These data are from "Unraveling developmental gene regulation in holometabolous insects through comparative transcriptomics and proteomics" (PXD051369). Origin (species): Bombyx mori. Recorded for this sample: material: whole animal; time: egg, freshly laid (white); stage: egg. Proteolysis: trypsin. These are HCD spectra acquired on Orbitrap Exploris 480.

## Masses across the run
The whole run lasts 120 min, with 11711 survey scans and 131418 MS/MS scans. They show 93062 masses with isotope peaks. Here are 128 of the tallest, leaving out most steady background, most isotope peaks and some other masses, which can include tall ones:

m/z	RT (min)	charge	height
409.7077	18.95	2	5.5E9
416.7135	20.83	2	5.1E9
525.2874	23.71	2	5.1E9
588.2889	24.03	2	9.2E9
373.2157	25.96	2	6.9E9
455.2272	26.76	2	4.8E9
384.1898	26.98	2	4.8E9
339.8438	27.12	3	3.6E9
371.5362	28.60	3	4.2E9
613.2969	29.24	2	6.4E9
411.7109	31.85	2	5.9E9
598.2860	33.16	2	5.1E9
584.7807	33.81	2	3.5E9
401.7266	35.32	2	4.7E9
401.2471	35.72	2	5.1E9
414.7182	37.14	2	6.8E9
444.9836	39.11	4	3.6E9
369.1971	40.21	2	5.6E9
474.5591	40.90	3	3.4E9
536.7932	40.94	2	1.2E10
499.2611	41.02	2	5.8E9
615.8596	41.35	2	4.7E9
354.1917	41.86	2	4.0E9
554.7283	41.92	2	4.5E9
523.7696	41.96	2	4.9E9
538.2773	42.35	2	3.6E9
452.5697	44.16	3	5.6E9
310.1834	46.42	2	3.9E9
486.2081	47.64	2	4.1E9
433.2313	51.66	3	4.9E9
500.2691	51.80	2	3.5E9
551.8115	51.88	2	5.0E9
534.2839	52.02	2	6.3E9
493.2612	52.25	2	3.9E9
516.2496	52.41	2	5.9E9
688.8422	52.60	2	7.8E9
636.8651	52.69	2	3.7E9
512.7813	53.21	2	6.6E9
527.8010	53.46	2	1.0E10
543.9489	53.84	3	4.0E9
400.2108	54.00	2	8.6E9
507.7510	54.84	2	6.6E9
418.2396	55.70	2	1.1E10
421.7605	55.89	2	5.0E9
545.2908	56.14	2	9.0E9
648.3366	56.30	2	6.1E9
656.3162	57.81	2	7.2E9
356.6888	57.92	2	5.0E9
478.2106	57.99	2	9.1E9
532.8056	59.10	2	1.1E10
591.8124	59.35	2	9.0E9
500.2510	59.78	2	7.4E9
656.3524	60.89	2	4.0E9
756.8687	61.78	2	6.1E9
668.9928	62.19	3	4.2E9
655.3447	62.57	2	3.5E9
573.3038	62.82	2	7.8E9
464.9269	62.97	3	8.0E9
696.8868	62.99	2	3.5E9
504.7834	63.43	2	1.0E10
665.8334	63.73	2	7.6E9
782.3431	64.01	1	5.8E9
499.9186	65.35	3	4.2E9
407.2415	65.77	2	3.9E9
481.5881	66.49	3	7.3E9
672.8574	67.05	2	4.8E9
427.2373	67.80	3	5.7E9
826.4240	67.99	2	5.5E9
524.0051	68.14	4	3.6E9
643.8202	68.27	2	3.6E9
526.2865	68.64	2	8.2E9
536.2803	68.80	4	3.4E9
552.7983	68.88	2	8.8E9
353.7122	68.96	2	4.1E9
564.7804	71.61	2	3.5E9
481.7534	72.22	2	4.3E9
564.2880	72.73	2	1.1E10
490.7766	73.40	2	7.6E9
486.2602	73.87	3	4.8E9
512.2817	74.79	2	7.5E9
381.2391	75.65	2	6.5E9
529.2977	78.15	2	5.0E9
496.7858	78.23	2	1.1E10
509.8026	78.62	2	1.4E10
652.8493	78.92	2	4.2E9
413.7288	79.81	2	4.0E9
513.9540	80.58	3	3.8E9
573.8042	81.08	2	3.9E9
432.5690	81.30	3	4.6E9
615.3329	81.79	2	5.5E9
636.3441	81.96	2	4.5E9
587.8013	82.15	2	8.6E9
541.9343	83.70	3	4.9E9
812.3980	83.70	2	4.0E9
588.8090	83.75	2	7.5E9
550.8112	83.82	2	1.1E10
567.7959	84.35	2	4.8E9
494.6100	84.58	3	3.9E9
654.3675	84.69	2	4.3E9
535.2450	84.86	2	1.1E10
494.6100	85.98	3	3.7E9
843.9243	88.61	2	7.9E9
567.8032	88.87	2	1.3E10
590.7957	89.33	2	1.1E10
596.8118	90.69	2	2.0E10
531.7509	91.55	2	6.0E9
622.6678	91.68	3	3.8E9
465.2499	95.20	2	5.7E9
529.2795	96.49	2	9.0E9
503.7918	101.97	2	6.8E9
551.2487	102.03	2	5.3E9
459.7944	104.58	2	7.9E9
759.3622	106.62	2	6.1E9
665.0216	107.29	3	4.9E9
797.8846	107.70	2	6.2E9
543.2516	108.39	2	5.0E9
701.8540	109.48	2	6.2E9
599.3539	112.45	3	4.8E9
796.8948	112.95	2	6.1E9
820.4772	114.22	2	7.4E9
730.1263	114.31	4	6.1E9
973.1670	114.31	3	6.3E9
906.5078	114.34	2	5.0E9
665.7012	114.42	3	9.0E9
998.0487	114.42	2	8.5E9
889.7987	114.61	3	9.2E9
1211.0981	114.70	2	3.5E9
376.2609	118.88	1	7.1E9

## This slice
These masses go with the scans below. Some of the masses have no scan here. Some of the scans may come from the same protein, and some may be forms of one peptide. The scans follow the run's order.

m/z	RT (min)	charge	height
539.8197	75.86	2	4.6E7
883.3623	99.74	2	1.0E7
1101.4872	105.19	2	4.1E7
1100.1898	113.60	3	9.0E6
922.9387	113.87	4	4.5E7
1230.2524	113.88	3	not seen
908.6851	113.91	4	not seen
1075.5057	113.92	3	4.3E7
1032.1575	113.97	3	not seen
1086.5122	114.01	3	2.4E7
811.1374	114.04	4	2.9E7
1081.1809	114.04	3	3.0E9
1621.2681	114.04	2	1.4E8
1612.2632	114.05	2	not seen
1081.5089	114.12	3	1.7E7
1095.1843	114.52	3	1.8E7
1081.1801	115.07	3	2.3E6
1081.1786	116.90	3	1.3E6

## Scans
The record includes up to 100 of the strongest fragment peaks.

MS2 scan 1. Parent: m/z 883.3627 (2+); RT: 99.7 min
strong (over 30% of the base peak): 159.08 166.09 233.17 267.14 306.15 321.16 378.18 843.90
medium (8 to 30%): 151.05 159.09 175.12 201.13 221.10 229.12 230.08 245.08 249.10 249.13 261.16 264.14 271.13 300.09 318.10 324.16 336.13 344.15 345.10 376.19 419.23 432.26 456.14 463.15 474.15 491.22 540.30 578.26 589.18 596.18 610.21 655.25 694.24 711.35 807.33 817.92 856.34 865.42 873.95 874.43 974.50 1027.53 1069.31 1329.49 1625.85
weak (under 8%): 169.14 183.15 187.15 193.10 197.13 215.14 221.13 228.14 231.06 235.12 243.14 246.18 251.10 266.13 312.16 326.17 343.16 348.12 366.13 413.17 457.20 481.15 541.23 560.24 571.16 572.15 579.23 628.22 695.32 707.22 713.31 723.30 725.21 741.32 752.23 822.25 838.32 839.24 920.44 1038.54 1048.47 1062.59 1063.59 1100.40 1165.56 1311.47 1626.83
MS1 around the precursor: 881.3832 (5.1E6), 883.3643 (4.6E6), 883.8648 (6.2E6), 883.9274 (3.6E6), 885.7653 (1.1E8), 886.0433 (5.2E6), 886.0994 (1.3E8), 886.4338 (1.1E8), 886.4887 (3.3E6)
Call: FIDDSYDEDNDIGTF
Probability: 99%
Matched peaks: 166.09 = y1 | 267.14 = y2 | 324.16 = y3 | 261.16 = b2 | 376.19 = b3 | 491.22 = b4 | 741.32 = b6 | 856.34 = b7 | 1100.40 = b9 | 1329.49 = b11 | 249.13 = y2-H2O | 306.15 = y3-H2O | 419.23 = y4-H2O | 560.24 = b5-H2O | 723.30 = b6-H2O | 838.32 = b7-H2O | 1311.47 = b11-H2O | 233.17 = a2 | 300.09 = internal DDS-H2O | 318.10 = internal DDS | 343.16 = internal NDI | 344.15 = internal IDD | 345.10 = internal DND | 348.12 = internal DSY-H2O | 366.13 = internal DSY | 474.15 = internal DEDN

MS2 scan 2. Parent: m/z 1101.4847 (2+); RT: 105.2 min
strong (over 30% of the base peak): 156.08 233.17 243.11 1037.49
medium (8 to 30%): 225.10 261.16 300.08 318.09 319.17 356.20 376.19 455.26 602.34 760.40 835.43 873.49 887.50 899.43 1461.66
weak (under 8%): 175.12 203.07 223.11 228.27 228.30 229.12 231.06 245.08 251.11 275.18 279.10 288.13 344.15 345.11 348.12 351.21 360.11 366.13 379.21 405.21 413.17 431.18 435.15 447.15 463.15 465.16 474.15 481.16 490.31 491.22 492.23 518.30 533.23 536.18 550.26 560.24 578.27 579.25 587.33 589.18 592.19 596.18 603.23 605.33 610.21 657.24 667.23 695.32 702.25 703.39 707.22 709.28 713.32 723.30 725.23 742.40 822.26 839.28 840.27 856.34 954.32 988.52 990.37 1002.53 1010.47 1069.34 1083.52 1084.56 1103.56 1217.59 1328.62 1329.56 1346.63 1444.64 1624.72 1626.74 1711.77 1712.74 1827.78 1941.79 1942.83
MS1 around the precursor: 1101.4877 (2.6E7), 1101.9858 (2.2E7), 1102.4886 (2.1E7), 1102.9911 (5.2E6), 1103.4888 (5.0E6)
Compared with scan 1, the neutral mass is about 436.24 Da heavier. Shared peaks include scan 1's b2, b3, b4 and b7. Moved by the same mass: that scan's y1 to 602.34 (y5 here), y2 to 703.39 (y6 here), y3 to 760.40 (y7 here).
Call: FIDDSYDEDNDIGTFVISH
Probability: 99%
Matched peaks: 156.08 = y1 | 243.11 = y2 | 356.20 = y3 | 455.26 = y4 | 602.34 = y5 | 703.39 = y6 | 760.40 = y7 | 873.49 = y8 | 988.52 = y9 | 1217.59 = y11 | 1346.63 = y12 | 1461.66 = y13 | 1624.72 = y14 | 1711.77 = y15 | 261.16 = b2 | 376.19 = b3 | 491.22 = b4 | 856.34 = b7 | 225.10 = y2-H2O | 742.40 = y7-H2O | 1084.56 = y10-H2O | 1328.62 = y12-H2O | 1444.64 = y13-NH3 | 560.24 = b5-H2O | 723.30 = b6-H2O | 1942.83 = b17-NH3 | 233.17 = a2 | 203.07 = internal DS | 223.11 = internal SY-CO | 229.12 = internal ID | 231.06 = internal DD | 245.08 = internal DE | 251.11 = internal SY | 279.10 = internal YD | 300.08 = internal DDS-H2O | 318.09 = internal DDS | 344.15 = internal IDD | 345.11 = internal DND | 348.12 = internal DSY-H2O | 360.11 = internal DED | 366.13 = internal DSY | 405.21 = internal GTFV | 431.18 = internal IDDS | 474.15 = internal DEDN

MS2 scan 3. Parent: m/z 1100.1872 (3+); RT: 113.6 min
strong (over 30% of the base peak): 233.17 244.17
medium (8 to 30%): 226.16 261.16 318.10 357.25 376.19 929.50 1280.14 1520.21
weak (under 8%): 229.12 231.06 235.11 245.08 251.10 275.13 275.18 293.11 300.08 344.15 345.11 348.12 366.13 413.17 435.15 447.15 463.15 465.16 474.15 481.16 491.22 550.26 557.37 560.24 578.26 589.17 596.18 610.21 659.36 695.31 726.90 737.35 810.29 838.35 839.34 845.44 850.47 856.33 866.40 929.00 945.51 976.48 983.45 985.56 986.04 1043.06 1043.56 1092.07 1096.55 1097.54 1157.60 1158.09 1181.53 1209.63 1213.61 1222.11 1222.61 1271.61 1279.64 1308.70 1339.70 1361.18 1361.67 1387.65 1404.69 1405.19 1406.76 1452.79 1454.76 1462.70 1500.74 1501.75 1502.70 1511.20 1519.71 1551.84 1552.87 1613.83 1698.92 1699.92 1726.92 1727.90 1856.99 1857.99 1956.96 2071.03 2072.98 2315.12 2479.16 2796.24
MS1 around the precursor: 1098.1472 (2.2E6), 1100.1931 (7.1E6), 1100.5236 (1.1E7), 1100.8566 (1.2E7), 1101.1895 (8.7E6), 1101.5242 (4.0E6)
Relative to scan 2, this peptide measures about 1096.58 Da heavier. The peaks in common include scan 2's b2, b3, b4 and b7. Shifted by that mass: that scan's y2 to 1339.70 (y12 here), y3 to 1452.79 (y13 here), y4 to 1551.84 (y14 here), y5 to 1698.92 (y15 here), y7 to 1856.99 (y17 here).
Call: FIDDSYDEDNDIGTFVISH[Carbamidomethyl]IGSEDSLLPK
Probability: 55%
Close rivals: FIDDSYDEDNDIGTFVISHIGSED[Carbamidomethyl]SLLPK, 10%; none of these, 35%
These differ only in where the modification sits.
Matched peaks for the first candidate: 244.17 = y2 | 357.25 = y3 | 557.37 = y5 | 945.51 = y9 | 1339.70 = y12 | 1452.79 = y13 | 726.90 = y13(2+) | 1551.84 = y14 | 1698.92 = y15 | 1856.99 = y17 | 929.00 = y17(2+) | 1043.06 = y19(2+) | 1157.60 = y21(2+) | 1222.11 = y22(2+) | 1279.64 = y23(2+) | 1361.18 = y24(2+) | 1404.69 = y25(2+) | 1519.71 = y27(2+) | 261.16 = b2 | 376.19 = b3 | 491.22 = b4 | 856.33 = b7 | 226.16 = y2-H2O | 1213.61 = y22-NH3(2+) | 1511.20 = y27-NH3(2+) | 560.24 = b5-H2O | 233.17 = a2 | 229.12 = internal ID | 231.06 = internal DD | 245.08 = internal DE | 300.08 = internal DDS-H2O | 318.10 = internal DDS | 344.15 = internal IDD | 345.11 = internal DND | 348.12 = internal DSY-H2O | 366.13 = internal DSY | 474.15 = internal DEDN | 481.16 = internal DDSY | 929.50 = y17(2+)+i | 1043.56 = y19(2+)+i | 1158.09 = y21(2+)+i | 1222.61 = y22(2+)+i | 1280.14 = y23(2+)+i | 1361.67 = y24(2+)+i | 1405.19 = y25(2+)+i | 1520.21 = y27(2+)+i | 1699.92 = y15+i | 1857.99 = y17+i

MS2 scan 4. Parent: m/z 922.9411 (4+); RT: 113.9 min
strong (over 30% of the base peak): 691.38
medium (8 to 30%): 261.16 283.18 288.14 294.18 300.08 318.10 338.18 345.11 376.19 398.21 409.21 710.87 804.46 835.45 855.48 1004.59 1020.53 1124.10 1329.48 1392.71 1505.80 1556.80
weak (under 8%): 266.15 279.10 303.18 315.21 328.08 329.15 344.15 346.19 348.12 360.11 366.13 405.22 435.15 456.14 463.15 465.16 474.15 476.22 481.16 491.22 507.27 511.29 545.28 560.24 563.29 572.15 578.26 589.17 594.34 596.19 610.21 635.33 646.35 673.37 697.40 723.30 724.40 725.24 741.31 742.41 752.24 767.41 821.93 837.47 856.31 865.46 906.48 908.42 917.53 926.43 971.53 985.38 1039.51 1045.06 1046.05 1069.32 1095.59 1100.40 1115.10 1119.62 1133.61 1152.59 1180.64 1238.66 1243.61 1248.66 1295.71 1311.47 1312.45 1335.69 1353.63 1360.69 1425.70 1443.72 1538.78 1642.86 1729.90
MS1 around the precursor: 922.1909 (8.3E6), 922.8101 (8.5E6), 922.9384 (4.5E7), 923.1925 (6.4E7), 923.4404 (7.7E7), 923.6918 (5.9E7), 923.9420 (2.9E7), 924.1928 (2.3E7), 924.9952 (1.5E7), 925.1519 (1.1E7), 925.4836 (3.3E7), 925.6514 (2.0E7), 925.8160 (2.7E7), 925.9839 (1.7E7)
Relative to scan 2, this peptide measures about 1486.78 Da heavier. Recurring here: scan 2's b2, b3 and b4. Shifted by that mass: that scan's y1 to 1642.86 (y14 here), y2 to 1729.90 (y15 here).
Call: FIDDSYDEDNDIGTFVISHIGSEDSLLPK[Carbamidomethyl]DFK
Probability: 90%
Matched peaks: 294.18 = y2 | 409.21 = y3 | 594.34 = y4 | 691.38 = y5 | 346.19 = y5(2+) | 804.46 = y6 | 1004.59 = y8 | 1119.62 = y9 | 1248.66 = y10 | 1335.69 = y11 | 1392.71 = y12 | 1505.80 = y13 | 1642.86 = y14 | 821.93 = y14(2+) | 1729.90 = y15 | 865.46 = y15(2+) | 971.53 = y17(2+) | 1045.06 = y18(2+) | 1095.59 = y19(2+) | 1124.10 = y20(2+) | 1180.64 = y21(2+) | 261.16 = b2 | 376.19 = b3 | 491.22 = b4 | 578.26 = b5 | 741.31 = b6 | 985.38 = b8 | 1100.40 = b9 | 1329.48 = b11 | 673.37 = y5-H2O | 1115.10 = y20-H2O(2+) | 560.24 = b5-H2O | 723.30 = b6-H2O | 1311.47 = b11-H2O | 1312.45 = b11-NH3 | 279.10 = internal YD | 283.18 = internal PK[Carbamidomethyl] | 300.08 = internal DDS-H2O | 318.10 = internal DDS | 338.18 = internal ISH | 344.15 = internal IDD | 345.11 = internal DND | 348.12 = internal DSY-H2O | 360.11 = internal DED | 366.13 = internal DSY | 398.21 = internal PK[Carbamidomethyl]D | 405.22 = internal GTFV | 474.15 = internal DEDN | 481.16 = internal DDSY | 511.29 = internal LPK[Carbamidomethyl]D | 545.28 = internal PK[Carbamidomethyl]DF

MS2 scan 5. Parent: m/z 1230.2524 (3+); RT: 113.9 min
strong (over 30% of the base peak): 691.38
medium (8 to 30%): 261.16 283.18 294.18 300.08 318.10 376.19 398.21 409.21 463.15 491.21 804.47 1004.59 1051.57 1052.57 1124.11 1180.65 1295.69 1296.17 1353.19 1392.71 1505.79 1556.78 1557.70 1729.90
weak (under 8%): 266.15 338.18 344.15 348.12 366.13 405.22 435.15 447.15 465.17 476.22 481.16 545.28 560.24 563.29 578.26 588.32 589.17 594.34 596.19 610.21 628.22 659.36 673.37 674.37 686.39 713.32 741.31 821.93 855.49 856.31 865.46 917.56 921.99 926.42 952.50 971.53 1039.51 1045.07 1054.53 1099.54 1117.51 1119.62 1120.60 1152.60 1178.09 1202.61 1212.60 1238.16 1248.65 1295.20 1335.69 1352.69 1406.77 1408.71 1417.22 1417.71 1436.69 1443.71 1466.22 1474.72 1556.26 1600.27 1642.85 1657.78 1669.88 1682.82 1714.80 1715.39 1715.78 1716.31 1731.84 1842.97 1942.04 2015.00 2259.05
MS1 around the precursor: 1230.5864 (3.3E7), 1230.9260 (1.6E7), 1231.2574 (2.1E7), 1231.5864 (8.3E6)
Same neutral mass as scan 4, in a different charge state and at about the same time. Recurring here: that scan's y14, y14(2+), y15, y15(2+), y17(2+), y18(2+), y20(2+) and y21(2+).
Call: FIDDSYDEDNDIGTFVISHIGSEDSLLPK[Carbamidomethyl]DFK
Probability: 75%
Close rivals: none of these, 25%
Matched peaks: 294.18 = y2 | 409.21 = y3 | 594.34 = y4 | 691.38 = y5 | 804.47 = y6 | 917.56 = y7 | 1004.59 = y8 | 1119.62 = y9 | 1248.65 = y10 | 1335.69 = y11 | 1392.71 = y12 | 1505.79 = y13 | 1642.85 = y14 | 821.93 = y14(2+) | 1729.90 = y15 | 865.46 = y15(2+) | 1842.97 = y16 | 921.99 = y16(2+) | 1942.04 = y17 | 971.53 = y17(2+) | 1045.07 = y18(2+) | 1124.11 = y20(2+) | 1180.65 = y21(2+) | 1238.16 = y22(2+) | 1295.20 = y23(2+) | 1352.69 = y24(2+) | 1417.22 = y25(2+) | 1474.72 = y26(2+) | 1556.26 = y27(2+) | 1714.80 = y30(2+) | 261.16 = b2 | 376.19 = b3 | 491.21 = b4 | 578.26 = b5 | 741.31 = b6 | 673.37 = y5-H2O | 674.37 = y5-NH3 | 1408.71 = y25-NH3(2+) | 1466.22 = y26-NH3(2+) | 560.24 = b5-H2O | 713.32 = a6 | 283.18 = internal PK[Carbamidomethyl] | 300.08 = internal DDS-H2O | 318.10 = internal DDS | 338.18 = internal ISH | 344.15 = internal IDD | 366.13 = internal DSY | 398.21 = internal PK[Carbamidomethyl]D | 405.22 = internal GTFV | 481.16 = internal DDSY | 545.28 = internal PK[Carbamidomethyl]DF | 1295.69 = y23(2+)+i | 1353.19 = y24(2+)+i | 1417.71 = y25(2+)+i

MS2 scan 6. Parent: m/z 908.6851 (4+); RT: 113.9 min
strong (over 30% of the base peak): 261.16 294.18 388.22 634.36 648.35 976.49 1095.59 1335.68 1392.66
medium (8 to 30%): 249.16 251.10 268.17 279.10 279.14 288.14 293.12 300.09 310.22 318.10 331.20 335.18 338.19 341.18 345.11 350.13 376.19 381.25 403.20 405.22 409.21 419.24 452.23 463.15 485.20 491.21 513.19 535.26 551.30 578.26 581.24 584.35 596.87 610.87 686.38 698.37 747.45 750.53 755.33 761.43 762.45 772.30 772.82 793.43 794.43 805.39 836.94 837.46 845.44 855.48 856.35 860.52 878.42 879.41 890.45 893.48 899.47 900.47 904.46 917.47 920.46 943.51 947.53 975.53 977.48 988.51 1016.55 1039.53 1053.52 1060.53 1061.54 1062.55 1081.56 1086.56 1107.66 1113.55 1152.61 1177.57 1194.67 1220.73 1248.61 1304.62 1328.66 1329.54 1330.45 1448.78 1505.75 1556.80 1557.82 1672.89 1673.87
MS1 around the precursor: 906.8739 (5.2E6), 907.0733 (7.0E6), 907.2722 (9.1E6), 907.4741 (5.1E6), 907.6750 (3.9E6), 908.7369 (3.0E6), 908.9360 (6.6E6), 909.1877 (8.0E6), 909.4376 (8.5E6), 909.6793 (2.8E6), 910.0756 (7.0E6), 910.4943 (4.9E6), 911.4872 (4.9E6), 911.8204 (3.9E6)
Against scan 4, this peptide measures about 57.02 Da lighter. Shared peaks include scan 4's b2, b3, b4, b5, y2 and y3. Shifted by that mass, divided by the ion's charge: that scan's y5 to 634.36, y6 to 747.45, y12 to 1335.68, y13 to 1448.78, y14(2+) to 793.43.
Call: FIDDSYDEDNDIGTFVISHIGSEDSLLPKDFK
Probability: 99%
Matched peaks: 294.18 = y2 | 409.21 = y3 | 634.36 = y5 | 747.45 = y6 | 860.52 = y7 | 1335.68 = y12 | 1448.78 = y13 | 793.43 = y14(2+) | 1672.89 = y15 | 836.94 = y15(2+) | 893.48 = y16(2+) | 1016.55 = y18(2+) | 1095.59 = y20(2+) | 261.16 = b2 | 376.19 = b3 | 491.21 = b4 | 578.26 = b5 | 856.35 = b7 | 1086.56 = y20-H2O(2+) | 300.09 = internal DDS-H2O | 318.10 = internal DDS | 338.19 = internal ISH | 341.18 = internal PKD | 345.11 = internal DND | 405.22 = internal GTFV

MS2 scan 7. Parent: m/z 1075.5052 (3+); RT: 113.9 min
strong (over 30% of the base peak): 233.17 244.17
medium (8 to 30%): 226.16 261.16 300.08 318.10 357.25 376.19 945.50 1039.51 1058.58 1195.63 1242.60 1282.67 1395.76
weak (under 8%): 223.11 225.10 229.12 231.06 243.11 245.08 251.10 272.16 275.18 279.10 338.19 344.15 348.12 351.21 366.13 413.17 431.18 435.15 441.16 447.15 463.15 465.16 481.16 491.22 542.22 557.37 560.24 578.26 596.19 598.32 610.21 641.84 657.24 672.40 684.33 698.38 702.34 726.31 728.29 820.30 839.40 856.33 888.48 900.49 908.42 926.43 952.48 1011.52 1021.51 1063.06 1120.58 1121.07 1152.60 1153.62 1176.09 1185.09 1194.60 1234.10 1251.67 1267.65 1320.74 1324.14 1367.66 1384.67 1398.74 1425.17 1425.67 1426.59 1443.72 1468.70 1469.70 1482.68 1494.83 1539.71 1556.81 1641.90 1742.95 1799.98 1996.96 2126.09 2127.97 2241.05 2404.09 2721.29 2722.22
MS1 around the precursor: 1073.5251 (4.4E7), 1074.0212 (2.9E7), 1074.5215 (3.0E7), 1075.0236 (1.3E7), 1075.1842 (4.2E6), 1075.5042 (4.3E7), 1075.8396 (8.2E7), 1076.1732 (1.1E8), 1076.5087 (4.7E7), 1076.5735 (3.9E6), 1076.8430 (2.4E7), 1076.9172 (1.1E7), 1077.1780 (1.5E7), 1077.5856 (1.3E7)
Against scan 6, the neutral mass is about 407.22 Da lighter. The peaks in common include scan 6's b2, b3 and b4.
Call: FIDDSYDEDN[Ammonia-loss]DIGTFVISHIGSEDSLLPK
Probability: 70%
Close rivals: none of these, 30%
Matched peaks: 244.17 = y2 | 357.25 = y3 | 557.37 = y5 | 672.40 = y6 | 888.48 = y8 | 945.50 = y9 | 1058.58 = y10 | 1195.63 = y11 | 598.32 = y11(2+) | 1282.67 = y12 | 641.84 = y12(2+) | 1395.76 = y13 | 698.38 = y13(2+) | 1494.83 = y14 | 1641.90 = y15 | 1742.95 = y16 | 1799.98 = y17 | 900.49 = y17(2+) | 1063.06 = y20(2+) | 1185.09 = y22(2+) | 1242.60 = y23(2+) | 1324.14 = y24(2+) | 1367.66 = y25(2+) | 1425.17 = y26(2+) | 1482.68 = y27(2+) | 261.16 = b2 | 376.19 = b3 | 491.22 = b4 | 1539.71 = b28(2+) | 226.16 = y2-H2O | 1176.09 = y22-H2O(2+) | 560.24 = b5-H2O | 233.17 = a2 | 223.11 = internal SY-CO | 225.10 = internal SH | 229.12 = internal ID | 231.06 = internal DD | 245.08 = internal DE | 251.10 = internal SY | 272.16 = internal IGT | 279.10 = internal YD | 300.08 = internal DDS-H2O | 318.10 = internal DDS | 338.19 = internal ISH | 344.15 = internal IDD | 348.12 = internal DSY-H2O | 366.13 = internal DSY | 431.18 = internal IDDS | 441.16 = internal DN[Ammonia-loss]DI | 481.16 = internal DDSY | 1425.67 = y26(2+)+i

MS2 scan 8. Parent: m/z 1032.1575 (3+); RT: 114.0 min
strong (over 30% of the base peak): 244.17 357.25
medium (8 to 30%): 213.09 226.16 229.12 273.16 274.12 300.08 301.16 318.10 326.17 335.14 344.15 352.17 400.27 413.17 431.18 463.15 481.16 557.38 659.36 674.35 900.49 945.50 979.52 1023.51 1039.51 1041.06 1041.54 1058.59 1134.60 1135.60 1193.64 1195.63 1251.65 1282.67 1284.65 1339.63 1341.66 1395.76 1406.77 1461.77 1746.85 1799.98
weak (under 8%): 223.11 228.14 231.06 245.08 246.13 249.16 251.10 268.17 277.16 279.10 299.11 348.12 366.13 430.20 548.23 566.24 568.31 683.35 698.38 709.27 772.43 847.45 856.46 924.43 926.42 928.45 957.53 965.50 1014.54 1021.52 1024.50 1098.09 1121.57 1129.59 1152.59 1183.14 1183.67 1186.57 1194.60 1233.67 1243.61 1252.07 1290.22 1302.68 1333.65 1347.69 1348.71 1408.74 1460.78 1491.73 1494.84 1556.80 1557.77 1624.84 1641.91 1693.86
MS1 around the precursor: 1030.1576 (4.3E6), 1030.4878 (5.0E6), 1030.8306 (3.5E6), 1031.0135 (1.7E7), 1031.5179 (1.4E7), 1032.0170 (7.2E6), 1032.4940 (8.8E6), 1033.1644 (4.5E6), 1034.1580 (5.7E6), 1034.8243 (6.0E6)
Call: IDDSYDEDNDIGTFVISHIGSEDSLLPK
Probability: 99%
Matched peaks: 244.17 = y2 | 357.25 = y3 | 557.38 = y5 | 945.50 = y9 | 1058.59 = y10 | 1195.63 = y11 | 1282.67 = y12 | 1395.76 = y13 | 698.38 = y13(2+) | 1494.84 = y14 | 1641.91 = y15 | 1799.98 = y17 | 900.49 = y17(2+) | 1014.54 = y19(2+) | 229.12 = b2 | 344.15 = b3 | 431.18 = b4 | 709.27 = b6 | 226.16 = y2-H2O | 928.45 = y9-NH3 | 1041.54 = y10-NH3 | 1624.84 = y15-NH3 | 413.17 = b4-H2O | 300.08 = internal DDS-H2O | 318.10 = internal DDS | 348.12 = internal DSY-H2O | 366.13 = internal DSY | 481.16 = internal DDSY

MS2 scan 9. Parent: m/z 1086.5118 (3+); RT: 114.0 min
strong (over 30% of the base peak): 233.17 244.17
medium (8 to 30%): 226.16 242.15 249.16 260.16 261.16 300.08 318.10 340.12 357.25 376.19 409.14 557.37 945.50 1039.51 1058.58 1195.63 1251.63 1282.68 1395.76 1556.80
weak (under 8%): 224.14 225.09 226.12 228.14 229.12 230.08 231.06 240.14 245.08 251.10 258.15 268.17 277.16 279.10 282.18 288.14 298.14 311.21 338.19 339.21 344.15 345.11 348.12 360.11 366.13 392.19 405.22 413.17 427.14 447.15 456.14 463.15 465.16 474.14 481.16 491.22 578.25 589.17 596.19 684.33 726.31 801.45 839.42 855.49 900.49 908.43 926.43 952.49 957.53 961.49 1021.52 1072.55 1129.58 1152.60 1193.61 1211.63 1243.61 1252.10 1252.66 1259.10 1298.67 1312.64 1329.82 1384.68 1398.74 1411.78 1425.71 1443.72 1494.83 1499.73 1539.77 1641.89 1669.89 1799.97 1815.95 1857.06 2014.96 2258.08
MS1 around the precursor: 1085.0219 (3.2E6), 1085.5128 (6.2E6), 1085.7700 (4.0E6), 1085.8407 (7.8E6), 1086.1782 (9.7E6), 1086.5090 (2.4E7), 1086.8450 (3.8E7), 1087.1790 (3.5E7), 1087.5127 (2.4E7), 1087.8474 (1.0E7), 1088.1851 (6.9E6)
Call: unidentified

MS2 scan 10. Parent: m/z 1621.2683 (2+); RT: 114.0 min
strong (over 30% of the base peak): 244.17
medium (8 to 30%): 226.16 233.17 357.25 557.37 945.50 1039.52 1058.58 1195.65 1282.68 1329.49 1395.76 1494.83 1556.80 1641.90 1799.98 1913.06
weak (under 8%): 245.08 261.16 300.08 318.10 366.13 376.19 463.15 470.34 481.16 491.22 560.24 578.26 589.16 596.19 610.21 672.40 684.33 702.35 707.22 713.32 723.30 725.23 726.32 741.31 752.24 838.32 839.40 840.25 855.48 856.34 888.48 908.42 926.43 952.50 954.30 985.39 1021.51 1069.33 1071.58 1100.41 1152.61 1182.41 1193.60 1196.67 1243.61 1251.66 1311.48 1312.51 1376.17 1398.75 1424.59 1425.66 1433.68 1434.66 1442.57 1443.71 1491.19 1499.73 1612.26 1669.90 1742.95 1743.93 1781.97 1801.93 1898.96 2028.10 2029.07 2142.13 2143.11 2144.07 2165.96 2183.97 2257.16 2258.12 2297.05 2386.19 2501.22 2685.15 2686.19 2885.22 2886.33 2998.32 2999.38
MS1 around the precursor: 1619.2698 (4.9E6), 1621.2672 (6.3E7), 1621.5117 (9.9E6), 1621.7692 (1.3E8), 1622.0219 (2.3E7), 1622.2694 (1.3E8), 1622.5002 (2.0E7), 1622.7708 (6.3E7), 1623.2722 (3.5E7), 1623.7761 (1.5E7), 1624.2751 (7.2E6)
Against scan 8, this peptide measures about 147.07 Da heavier. The peaks in common include that scan's y9, y10, y11, y12, y13, y14, y15 and y17. Moved by the same mass: scan 8's b2 to 376.19 (b3 here), b3 to 491.22 (b4 here), b6 to 856.34 (b7 here).
Call: FIDDSYDEDNDIGTFVISHIGSEDSLLPK
Probability: 99%
Matched peaks: 244.17 = y2 | 357.25 = y3 | 470.34 = y4 | 557.37 = y5 | 672.40 = y6 | 888.48 = y8 | 945.50 = y9 | 1058.58 = y10 | 1195.65 = y11 | 1282.68 = y12 | 1395.76 = y13 | 1494.83 = y14 | 1641.90 = y15 | 1742.95 = y16 | 1799.98 = y17 | 1913.06 = y18 | 2028.10 = y19 | 2142.13 = y20 | 2257.16 = y21 | 2386.19 = y22 | 1193.60 = y22(2+) | 2501.22 = y23 | 1376.17 = y25(2+) | 1433.68 = y26(2+) | 1491.19 = y27(2+) | 261.16 = b2 | 376.19 = b3 | 491.22 = b4 | 741.31 = b6 | 856.34 = b7 | 985.39 = b8 | 1100.41 = b9 | 1329.49 = b11 | 1442.57 = b12 | 2183.97 = b19 | 2297.05 = b20 | 2685.15 = b24 | 226.16 = y2-H2O | 1781.97 = y17-H2O | 560.24 = b5-H2O | 723.30 = b6-H2O | 838.32 = b7-H2O | 1311.48 = b11-H2O | 2165.96 = b19-H2O | 233.17 = a2 | 713.32 = a6 | 1612.26 = p-H2O(2+) | 245.08 = internal DE | 300.08 = internal DDS-H2O | 318.10 = internal DDS | 366.13 = internal DSY | 481.16 = internal DDSY

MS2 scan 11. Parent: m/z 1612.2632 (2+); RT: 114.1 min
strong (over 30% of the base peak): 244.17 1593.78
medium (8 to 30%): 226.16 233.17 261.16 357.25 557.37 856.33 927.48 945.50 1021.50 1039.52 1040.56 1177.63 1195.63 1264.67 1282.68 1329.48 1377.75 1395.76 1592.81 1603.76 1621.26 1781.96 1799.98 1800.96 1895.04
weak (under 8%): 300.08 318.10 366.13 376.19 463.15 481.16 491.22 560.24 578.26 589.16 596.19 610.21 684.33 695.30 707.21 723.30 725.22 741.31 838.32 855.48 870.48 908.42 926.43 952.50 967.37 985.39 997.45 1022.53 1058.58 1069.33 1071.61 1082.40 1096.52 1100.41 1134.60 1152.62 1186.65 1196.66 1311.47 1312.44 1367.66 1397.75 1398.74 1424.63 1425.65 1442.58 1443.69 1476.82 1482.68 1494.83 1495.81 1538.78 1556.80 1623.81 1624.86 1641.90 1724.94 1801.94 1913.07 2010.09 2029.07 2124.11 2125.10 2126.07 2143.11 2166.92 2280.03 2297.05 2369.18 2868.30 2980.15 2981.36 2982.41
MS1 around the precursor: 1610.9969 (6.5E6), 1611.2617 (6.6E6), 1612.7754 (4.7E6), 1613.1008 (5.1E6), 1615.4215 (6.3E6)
Relative to scan 10, this peptide measures about 18.01 Da lighter. The peaks in common include that scan's y3, y5, y9, y10, y12, y13, y14 and y15. Moved by the same mass: scan 10's y16 to 1724.94, y17 to 1781.96, y18 to 1895.04, y20 to 2124.11.
Call: FIDDSYDEDNDIGT[Dehydrated]FVISHIGSEDSLLPK
Probability: 80%
Close rivals: none of these, 20%
Matched peaks: 244.17 = y2 | 357.25 = y3 | 557.37 = y5 | 945.50 = y9 | 1058.58 = y10 | 1282.68 = y12 | 1395.76 = y13 | 1494.83 = y14 | 1641.90 = y15 | 1724.94 = y16 | 1781.96 = y17 | 1895.04 = y18 | 2124.11 = y20 | 261.16 = b2 | 376.19 = b3 | 491.22 = b4 | 741.31 = b6 | 985.39 = b8 | 1100.41 = b9 | 1329.48 = b11 | 1442.58 = b12 | 226.16 = y2-H2O | 927.48 = y9-H2O | 1177.63 = y11-H2O | 1264.67 = y12-H2O | 1377.75 = y13-H2O | 1476.82 = y14-H2O | 1624.86 = y15-NH3 | 560.24 = b5-H2O | 723.30 = b6-H2O | 1082.40 = b9-H2O | 1311.47 = b11-H2O | 233.17 = a2 | 1603.76 = p-NH3(2+) | 300.08 = internal DDS-H2O | 318.10 = internal DDS | 366.13 = internal DSY | 481.16 = internal DDSY | 2125.10 = y20+i

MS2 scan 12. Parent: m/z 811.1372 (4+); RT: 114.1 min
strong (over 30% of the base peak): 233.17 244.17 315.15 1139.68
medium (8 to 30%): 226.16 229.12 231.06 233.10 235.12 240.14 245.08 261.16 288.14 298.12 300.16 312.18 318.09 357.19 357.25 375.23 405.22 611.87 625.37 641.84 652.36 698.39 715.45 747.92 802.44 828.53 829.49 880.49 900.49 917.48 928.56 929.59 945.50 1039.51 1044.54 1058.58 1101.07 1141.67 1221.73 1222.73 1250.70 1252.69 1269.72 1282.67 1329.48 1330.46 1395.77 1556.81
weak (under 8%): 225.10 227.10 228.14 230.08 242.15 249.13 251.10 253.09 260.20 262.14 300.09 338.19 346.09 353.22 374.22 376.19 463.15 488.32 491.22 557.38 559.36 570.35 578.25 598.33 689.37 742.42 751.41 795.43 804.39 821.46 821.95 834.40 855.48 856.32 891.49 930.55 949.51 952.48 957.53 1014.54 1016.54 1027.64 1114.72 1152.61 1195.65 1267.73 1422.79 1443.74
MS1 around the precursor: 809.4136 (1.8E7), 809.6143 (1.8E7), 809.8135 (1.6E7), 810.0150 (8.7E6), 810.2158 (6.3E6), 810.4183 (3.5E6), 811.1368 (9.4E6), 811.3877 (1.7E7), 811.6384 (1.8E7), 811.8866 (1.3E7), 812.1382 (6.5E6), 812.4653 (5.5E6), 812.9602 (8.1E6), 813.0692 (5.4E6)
The same neutral mass as scan 10, at another charge and at about the same time. The peaks in common include scan 10's y2, y3, y5, y9, y10, y11, y12 and y13.
Call: FIDDSYDEDNDIGTFVISHIGSEDSLLPK
Probability: 99%
Matched peaks: 244.17 = y2 | 357.25 = y3 | 557.38 = y5 | 945.50 = y9 | 1058.58 = y10 | 1195.65 = y11 | 598.33 = y11(2+) | 1282.67 = y12 | 641.84 = y12(2+) | 1395.77 = y13 | 698.39 = y13(2+) | 747.92 = y14(2+) | 821.46 = y15(2+) | 900.49 = y17(2+) | 1014.54 = y19(2+) | 834.40 = y23(3+) | 261.16 = b2 | 376.19 = b3 | 491.22 = b4 | 578.25 = b5 | 1329.48 = b11 | 226.16 = y2-H2O | 689.37 = y13-H2O(2+) | 891.49 = y17-H2O(2+) | 233.17 = a2 | 318.09 = internal DDS | 338.19 = internal ISH | 405.22 = internal GTFV | 821.95 = y15(2+)+i

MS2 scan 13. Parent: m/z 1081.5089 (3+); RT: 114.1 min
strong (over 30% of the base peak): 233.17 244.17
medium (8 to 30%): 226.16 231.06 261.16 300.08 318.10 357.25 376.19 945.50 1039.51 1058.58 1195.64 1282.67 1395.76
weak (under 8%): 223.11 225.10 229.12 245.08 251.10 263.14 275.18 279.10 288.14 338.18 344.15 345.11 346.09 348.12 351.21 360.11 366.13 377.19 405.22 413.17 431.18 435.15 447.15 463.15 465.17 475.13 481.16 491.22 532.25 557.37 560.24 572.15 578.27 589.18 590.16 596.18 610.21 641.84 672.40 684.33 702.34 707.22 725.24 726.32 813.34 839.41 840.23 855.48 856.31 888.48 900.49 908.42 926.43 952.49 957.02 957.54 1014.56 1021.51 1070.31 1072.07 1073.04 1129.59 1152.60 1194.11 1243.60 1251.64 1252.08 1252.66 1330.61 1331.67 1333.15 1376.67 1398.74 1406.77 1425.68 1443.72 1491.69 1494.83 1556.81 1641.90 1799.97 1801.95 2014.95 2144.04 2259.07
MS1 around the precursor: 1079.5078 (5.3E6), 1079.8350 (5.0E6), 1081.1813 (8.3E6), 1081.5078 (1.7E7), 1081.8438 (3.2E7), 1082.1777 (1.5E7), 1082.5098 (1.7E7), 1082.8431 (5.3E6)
Compared with scan 10, this peptide measures about 0.98 Da heavier. Recurring here: scan 10's y9, y10, y11, y12, y13, y14, y15 and y17. Shifted by that mass, divided by the ion's charge: scan 10's y22(2+) to 1194.11, y25(2+) to 1376.67, y27(2+) to 1491.69.
Call: FIDDSYDEDN[Deamidated]DIGTFVISHIGSEDSLLPK
Probability: 98%
Matched peaks: 244.17 = y2 | 357.25 = y3 | 557.37 = y5 | 672.40 = y6 | 888.48 = y8 | 945.50 = y9 | 1058.58 = y10 | 1195.64 = y11 | 1282.67 = y12 | 641.84 = y12(2+) | 1395.76 = y13 | 1494.83 = y14 | 1641.90 = y15 | 1799.97 = y17 | 900.49 = y17(2+) | 957.02 = y18(2+) | 1194.11 = y22(2+) | 1333.15 = y24(2+) | 1376.67 = y25(2+) | 1491.69 = y27(2+) | 261.16 = b2 | 376.19 = b3 | 491.22 = b4 | 226.16 = y2-H2O | 560.24 = b5-H2O | 233.17 = a2 | 223.11 = internal SY-CO | 225.10 = internal SH | 229.12 = internal ID | 231.06 = internal DD | 245.08 = internal DE | 251.10 = internal SY | 279.10 = internal YD | 300.08 = internal DDS-H2O | 318.10 = internal DDS | 338.18 = internal ISH | 344.15 = internal IDD | 346.09 = internal DN[Deamidated]D | 348.12 = internal DSY-H2O | 360.11 = internal DED | 366.13 = internal DSY | 405.22 = internal GTFV | 431.18 = internal IDDS | 475.13 = internal DEDN[Deamidated] | 481.16 = internal DDSY

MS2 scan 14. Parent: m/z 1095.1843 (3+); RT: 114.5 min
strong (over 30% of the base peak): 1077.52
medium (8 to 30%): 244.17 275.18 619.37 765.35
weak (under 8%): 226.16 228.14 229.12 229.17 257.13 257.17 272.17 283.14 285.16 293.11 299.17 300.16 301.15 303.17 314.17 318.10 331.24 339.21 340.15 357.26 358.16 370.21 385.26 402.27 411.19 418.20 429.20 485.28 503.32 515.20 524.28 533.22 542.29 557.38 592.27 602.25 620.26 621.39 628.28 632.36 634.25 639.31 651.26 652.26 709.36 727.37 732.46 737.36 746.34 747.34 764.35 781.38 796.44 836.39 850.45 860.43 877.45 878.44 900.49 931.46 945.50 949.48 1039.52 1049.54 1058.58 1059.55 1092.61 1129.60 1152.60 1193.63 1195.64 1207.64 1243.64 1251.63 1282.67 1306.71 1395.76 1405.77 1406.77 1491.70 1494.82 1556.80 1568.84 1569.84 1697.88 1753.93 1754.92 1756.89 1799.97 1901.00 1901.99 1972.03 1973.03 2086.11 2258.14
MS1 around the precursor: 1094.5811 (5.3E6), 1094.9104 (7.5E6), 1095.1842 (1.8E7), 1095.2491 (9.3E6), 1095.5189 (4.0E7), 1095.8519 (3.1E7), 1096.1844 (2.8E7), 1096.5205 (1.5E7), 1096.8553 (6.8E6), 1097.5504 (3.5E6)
Call: [Acetyl]-FIDDSYDEDNDIGTFVISHIGSEDSLLPK
Probability: 40%
Close rivals: none of these, 60%
Matched peaks: 244.17 = y2 | 357.26 = y3 | 557.38 = y5 | 945.50 = y9 | 1058.58 = y10 | 1195.64 = y11 | 1282.67 = y12 | 1395.76 = y13 | 1494.82 = y14 | 1799.97 = y17 | 900.49 = y17(2+) | 303.17 = b2 | 418.20 = b3 | 533.22 = b4 | 620.26 = b5 | 226.16 = y2-H2O | 285.16 = b2-H2O | 602.25 = b5-H2O | 275.18 = a2 | 592.27 = a5 | 318.10 = internal DDS

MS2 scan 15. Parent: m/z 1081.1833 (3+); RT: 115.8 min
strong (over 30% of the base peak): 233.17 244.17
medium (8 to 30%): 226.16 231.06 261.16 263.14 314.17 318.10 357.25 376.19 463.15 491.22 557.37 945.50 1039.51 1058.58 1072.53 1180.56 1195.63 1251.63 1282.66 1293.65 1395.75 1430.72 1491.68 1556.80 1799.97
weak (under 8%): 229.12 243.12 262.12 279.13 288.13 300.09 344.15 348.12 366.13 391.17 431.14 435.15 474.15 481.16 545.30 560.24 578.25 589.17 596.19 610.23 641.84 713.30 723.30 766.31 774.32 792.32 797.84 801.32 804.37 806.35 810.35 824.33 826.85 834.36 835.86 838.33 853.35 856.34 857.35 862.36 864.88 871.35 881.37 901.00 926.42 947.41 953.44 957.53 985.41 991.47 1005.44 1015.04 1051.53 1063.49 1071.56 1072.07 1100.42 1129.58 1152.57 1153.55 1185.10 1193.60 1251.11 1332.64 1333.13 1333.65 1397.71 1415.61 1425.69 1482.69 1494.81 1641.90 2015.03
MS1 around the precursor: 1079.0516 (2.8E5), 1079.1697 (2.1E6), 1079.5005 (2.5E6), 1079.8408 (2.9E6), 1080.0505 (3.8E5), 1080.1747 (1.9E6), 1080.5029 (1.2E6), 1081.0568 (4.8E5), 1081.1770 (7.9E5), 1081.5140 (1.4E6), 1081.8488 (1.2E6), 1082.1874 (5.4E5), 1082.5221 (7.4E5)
Same neutral mass as scan 10, in a different charge state, but 2 min later. Recurring here: scan 10's y10, y11, y12, y13, y14, y15, y17 and y22(2+).
Call: FIDDSYDEDNDIGTFVISHIGSEDSLLPK
Probability: 99%
Matched peaks: 244.17 = y2 | 357.25 = y3 | 557.37 = y5 | 945.50 = y9 | 1058.58 = y10 | 1195.63 = y11 | 1282.66 = y12 | 641.84 = y12(2+) | 1395.75 = y13 | 1494.81 = y14 | 1641.90 = y15 | 1799.97 = y17 | 1071.56 = y20(2+) | 1193.60 = y22(2+) | 1251.11 = y23(2+) | 1332.64 = y24(2+) | 261.16 = b2 | 376.19 = b3 | 491.22 = b4 | 578.25 = b5 | 856.34 = b7 | 1100.42 = b9 | 226.16 = y2-H2O | 1185.10 = y22-NH3(2+) | 1482.69 = y27-NH3(2+) | 560.24 = b5-H2O | 723.30 = b6-H2O | 838.33 = b7-H2O | 233.17 = a2 | 231.06 = internal DD | 300.09 = internal DDS-H2O | 318.10 = internal DDS | 344.15 = internal IDD | 348.12 = internal DSY-H2O | 366.13 = internal DSY | 481.16 = internal DDSY | 1072.07 = y20(2+)+i

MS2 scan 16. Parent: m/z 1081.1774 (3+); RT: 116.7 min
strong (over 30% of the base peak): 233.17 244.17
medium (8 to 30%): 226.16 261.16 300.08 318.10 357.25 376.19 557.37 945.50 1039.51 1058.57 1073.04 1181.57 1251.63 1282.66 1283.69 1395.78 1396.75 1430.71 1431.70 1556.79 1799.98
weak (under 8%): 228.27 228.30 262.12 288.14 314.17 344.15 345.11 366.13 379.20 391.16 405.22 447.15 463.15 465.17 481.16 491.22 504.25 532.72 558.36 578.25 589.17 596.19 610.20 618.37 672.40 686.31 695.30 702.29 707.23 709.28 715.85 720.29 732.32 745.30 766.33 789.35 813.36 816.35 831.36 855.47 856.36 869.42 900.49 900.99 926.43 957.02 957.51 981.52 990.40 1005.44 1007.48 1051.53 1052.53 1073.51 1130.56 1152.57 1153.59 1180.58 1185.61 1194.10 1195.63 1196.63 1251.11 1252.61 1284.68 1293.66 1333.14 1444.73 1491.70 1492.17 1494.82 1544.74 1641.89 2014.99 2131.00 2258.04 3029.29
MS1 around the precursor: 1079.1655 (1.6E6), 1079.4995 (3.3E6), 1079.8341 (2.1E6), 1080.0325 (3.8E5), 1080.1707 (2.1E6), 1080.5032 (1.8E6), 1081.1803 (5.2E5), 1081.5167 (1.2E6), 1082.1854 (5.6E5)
The same neutral mass as scan 12, in a different charge state, but 3 min later. The peaks in common include scan 12's y3, y5, y9, y10, y11, y12, y13 and y17(2+).
Call: FIDDSYDEDNDIGTFVISHIGSEDSLLPK
Probability: 99%
Matched peaks: 244.17 = y2 | 357.25 = y3 | 557.37 = y5 | 672.40 = y6 | 945.50 = y9 | 1058.57 = y10 | 1195.63 = y11 | 1282.66 = y12 | 1395.78 = y13 | 1494.82 = y14 | 1641.89 = y15 | 1799.98 = y17 | 900.49 = y17(2+) | 957.02 = y18(2+) | 1251.11 = y23(2+) | 261.16 = b2 | 376.19 = b3 | 491.22 = b4 | 578.25 = b5 | 226.16 = y2-H2O | 233.17 = a2 | 300.08 = internal DDS-H2O | 318.10 = internal DDS | 344.15 = internal IDD | 345.11 = internal DND | 366.13 = internal DSY | 405.22 = internal GTFV | 481.16 = internal DDSY | 900.99 = y17(2+)+i | 1196.63 = y11+i

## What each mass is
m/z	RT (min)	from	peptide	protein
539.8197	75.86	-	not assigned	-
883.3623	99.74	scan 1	FIDDSYDEDNDIGTF	VG
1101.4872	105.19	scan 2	FIDDSYDEDNDIGTFVISH	VG
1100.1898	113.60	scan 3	FIDDSYDEDNDIGTFVISH[Carbamidomethyl]IGSEDSLLPK (uncertain)	VG, if the peptide is right
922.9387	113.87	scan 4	FIDDSYDEDNDIGTFVISHIGSEDSLLPK[Carbamidomethyl]DFK	VG
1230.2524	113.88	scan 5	FIDDSYDEDNDIGTFVISHIGSEDSLLPK[Carbamidomethyl]DFK (uncertain)	VG, if the peptide is right
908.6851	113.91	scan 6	FIDDSYDEDNDIGTFVISHIGSEDSLLPKDFK	VG
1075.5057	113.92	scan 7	FIDDSYDEDN[Ammonia-loss]DIGTFVISHIGSEDSLLPK (uncertain)	VG, if the peptide is right
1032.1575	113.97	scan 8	IDDSYDEDNDIGTFVISHIGSEDSLLPK	VG
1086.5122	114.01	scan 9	not assigned	-
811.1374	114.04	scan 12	FIDDSYDEDNDIGTFVISHIGSEDSLLPK	VG
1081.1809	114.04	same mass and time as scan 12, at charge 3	FIDDSYDEDNDIGTFVISHIGSEDSLLPK	VG
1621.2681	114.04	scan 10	FIDDSYDEDNDIGTFVISHIGSEDSLLPK	VG
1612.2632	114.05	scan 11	FIDDSYDEDNDIGT[Dehydrated]FVISHIGSEDSLLPK (uncertain)	VG, if the peptide is right
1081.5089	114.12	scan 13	FIDDSYDEDN[Deamidated]DIGTFVISHIGSEDSLLPK	VG
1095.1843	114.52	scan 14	[Acetyl]-FIDDSYDEDNDIGTFVISHIGSEDSLLPK (only a guess)	VG, if the peptide is right
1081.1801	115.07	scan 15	FIDDSYDEDNDIGTFVISHIGSEDSLLPK	VG
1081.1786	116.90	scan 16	FIDDSYDEDNDIGTFVISHIGSEDSLLPK	VG

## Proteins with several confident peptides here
- Scans 1, 2, 4, 6, 8, 10, 12, 13, 15 and 16: 5 peptides of Vitellogenin (VG, Q27309). These scans cover residues 782-813 of its 1782 residues. Scans 3, 5, 7, 11 and 14 may belong here too.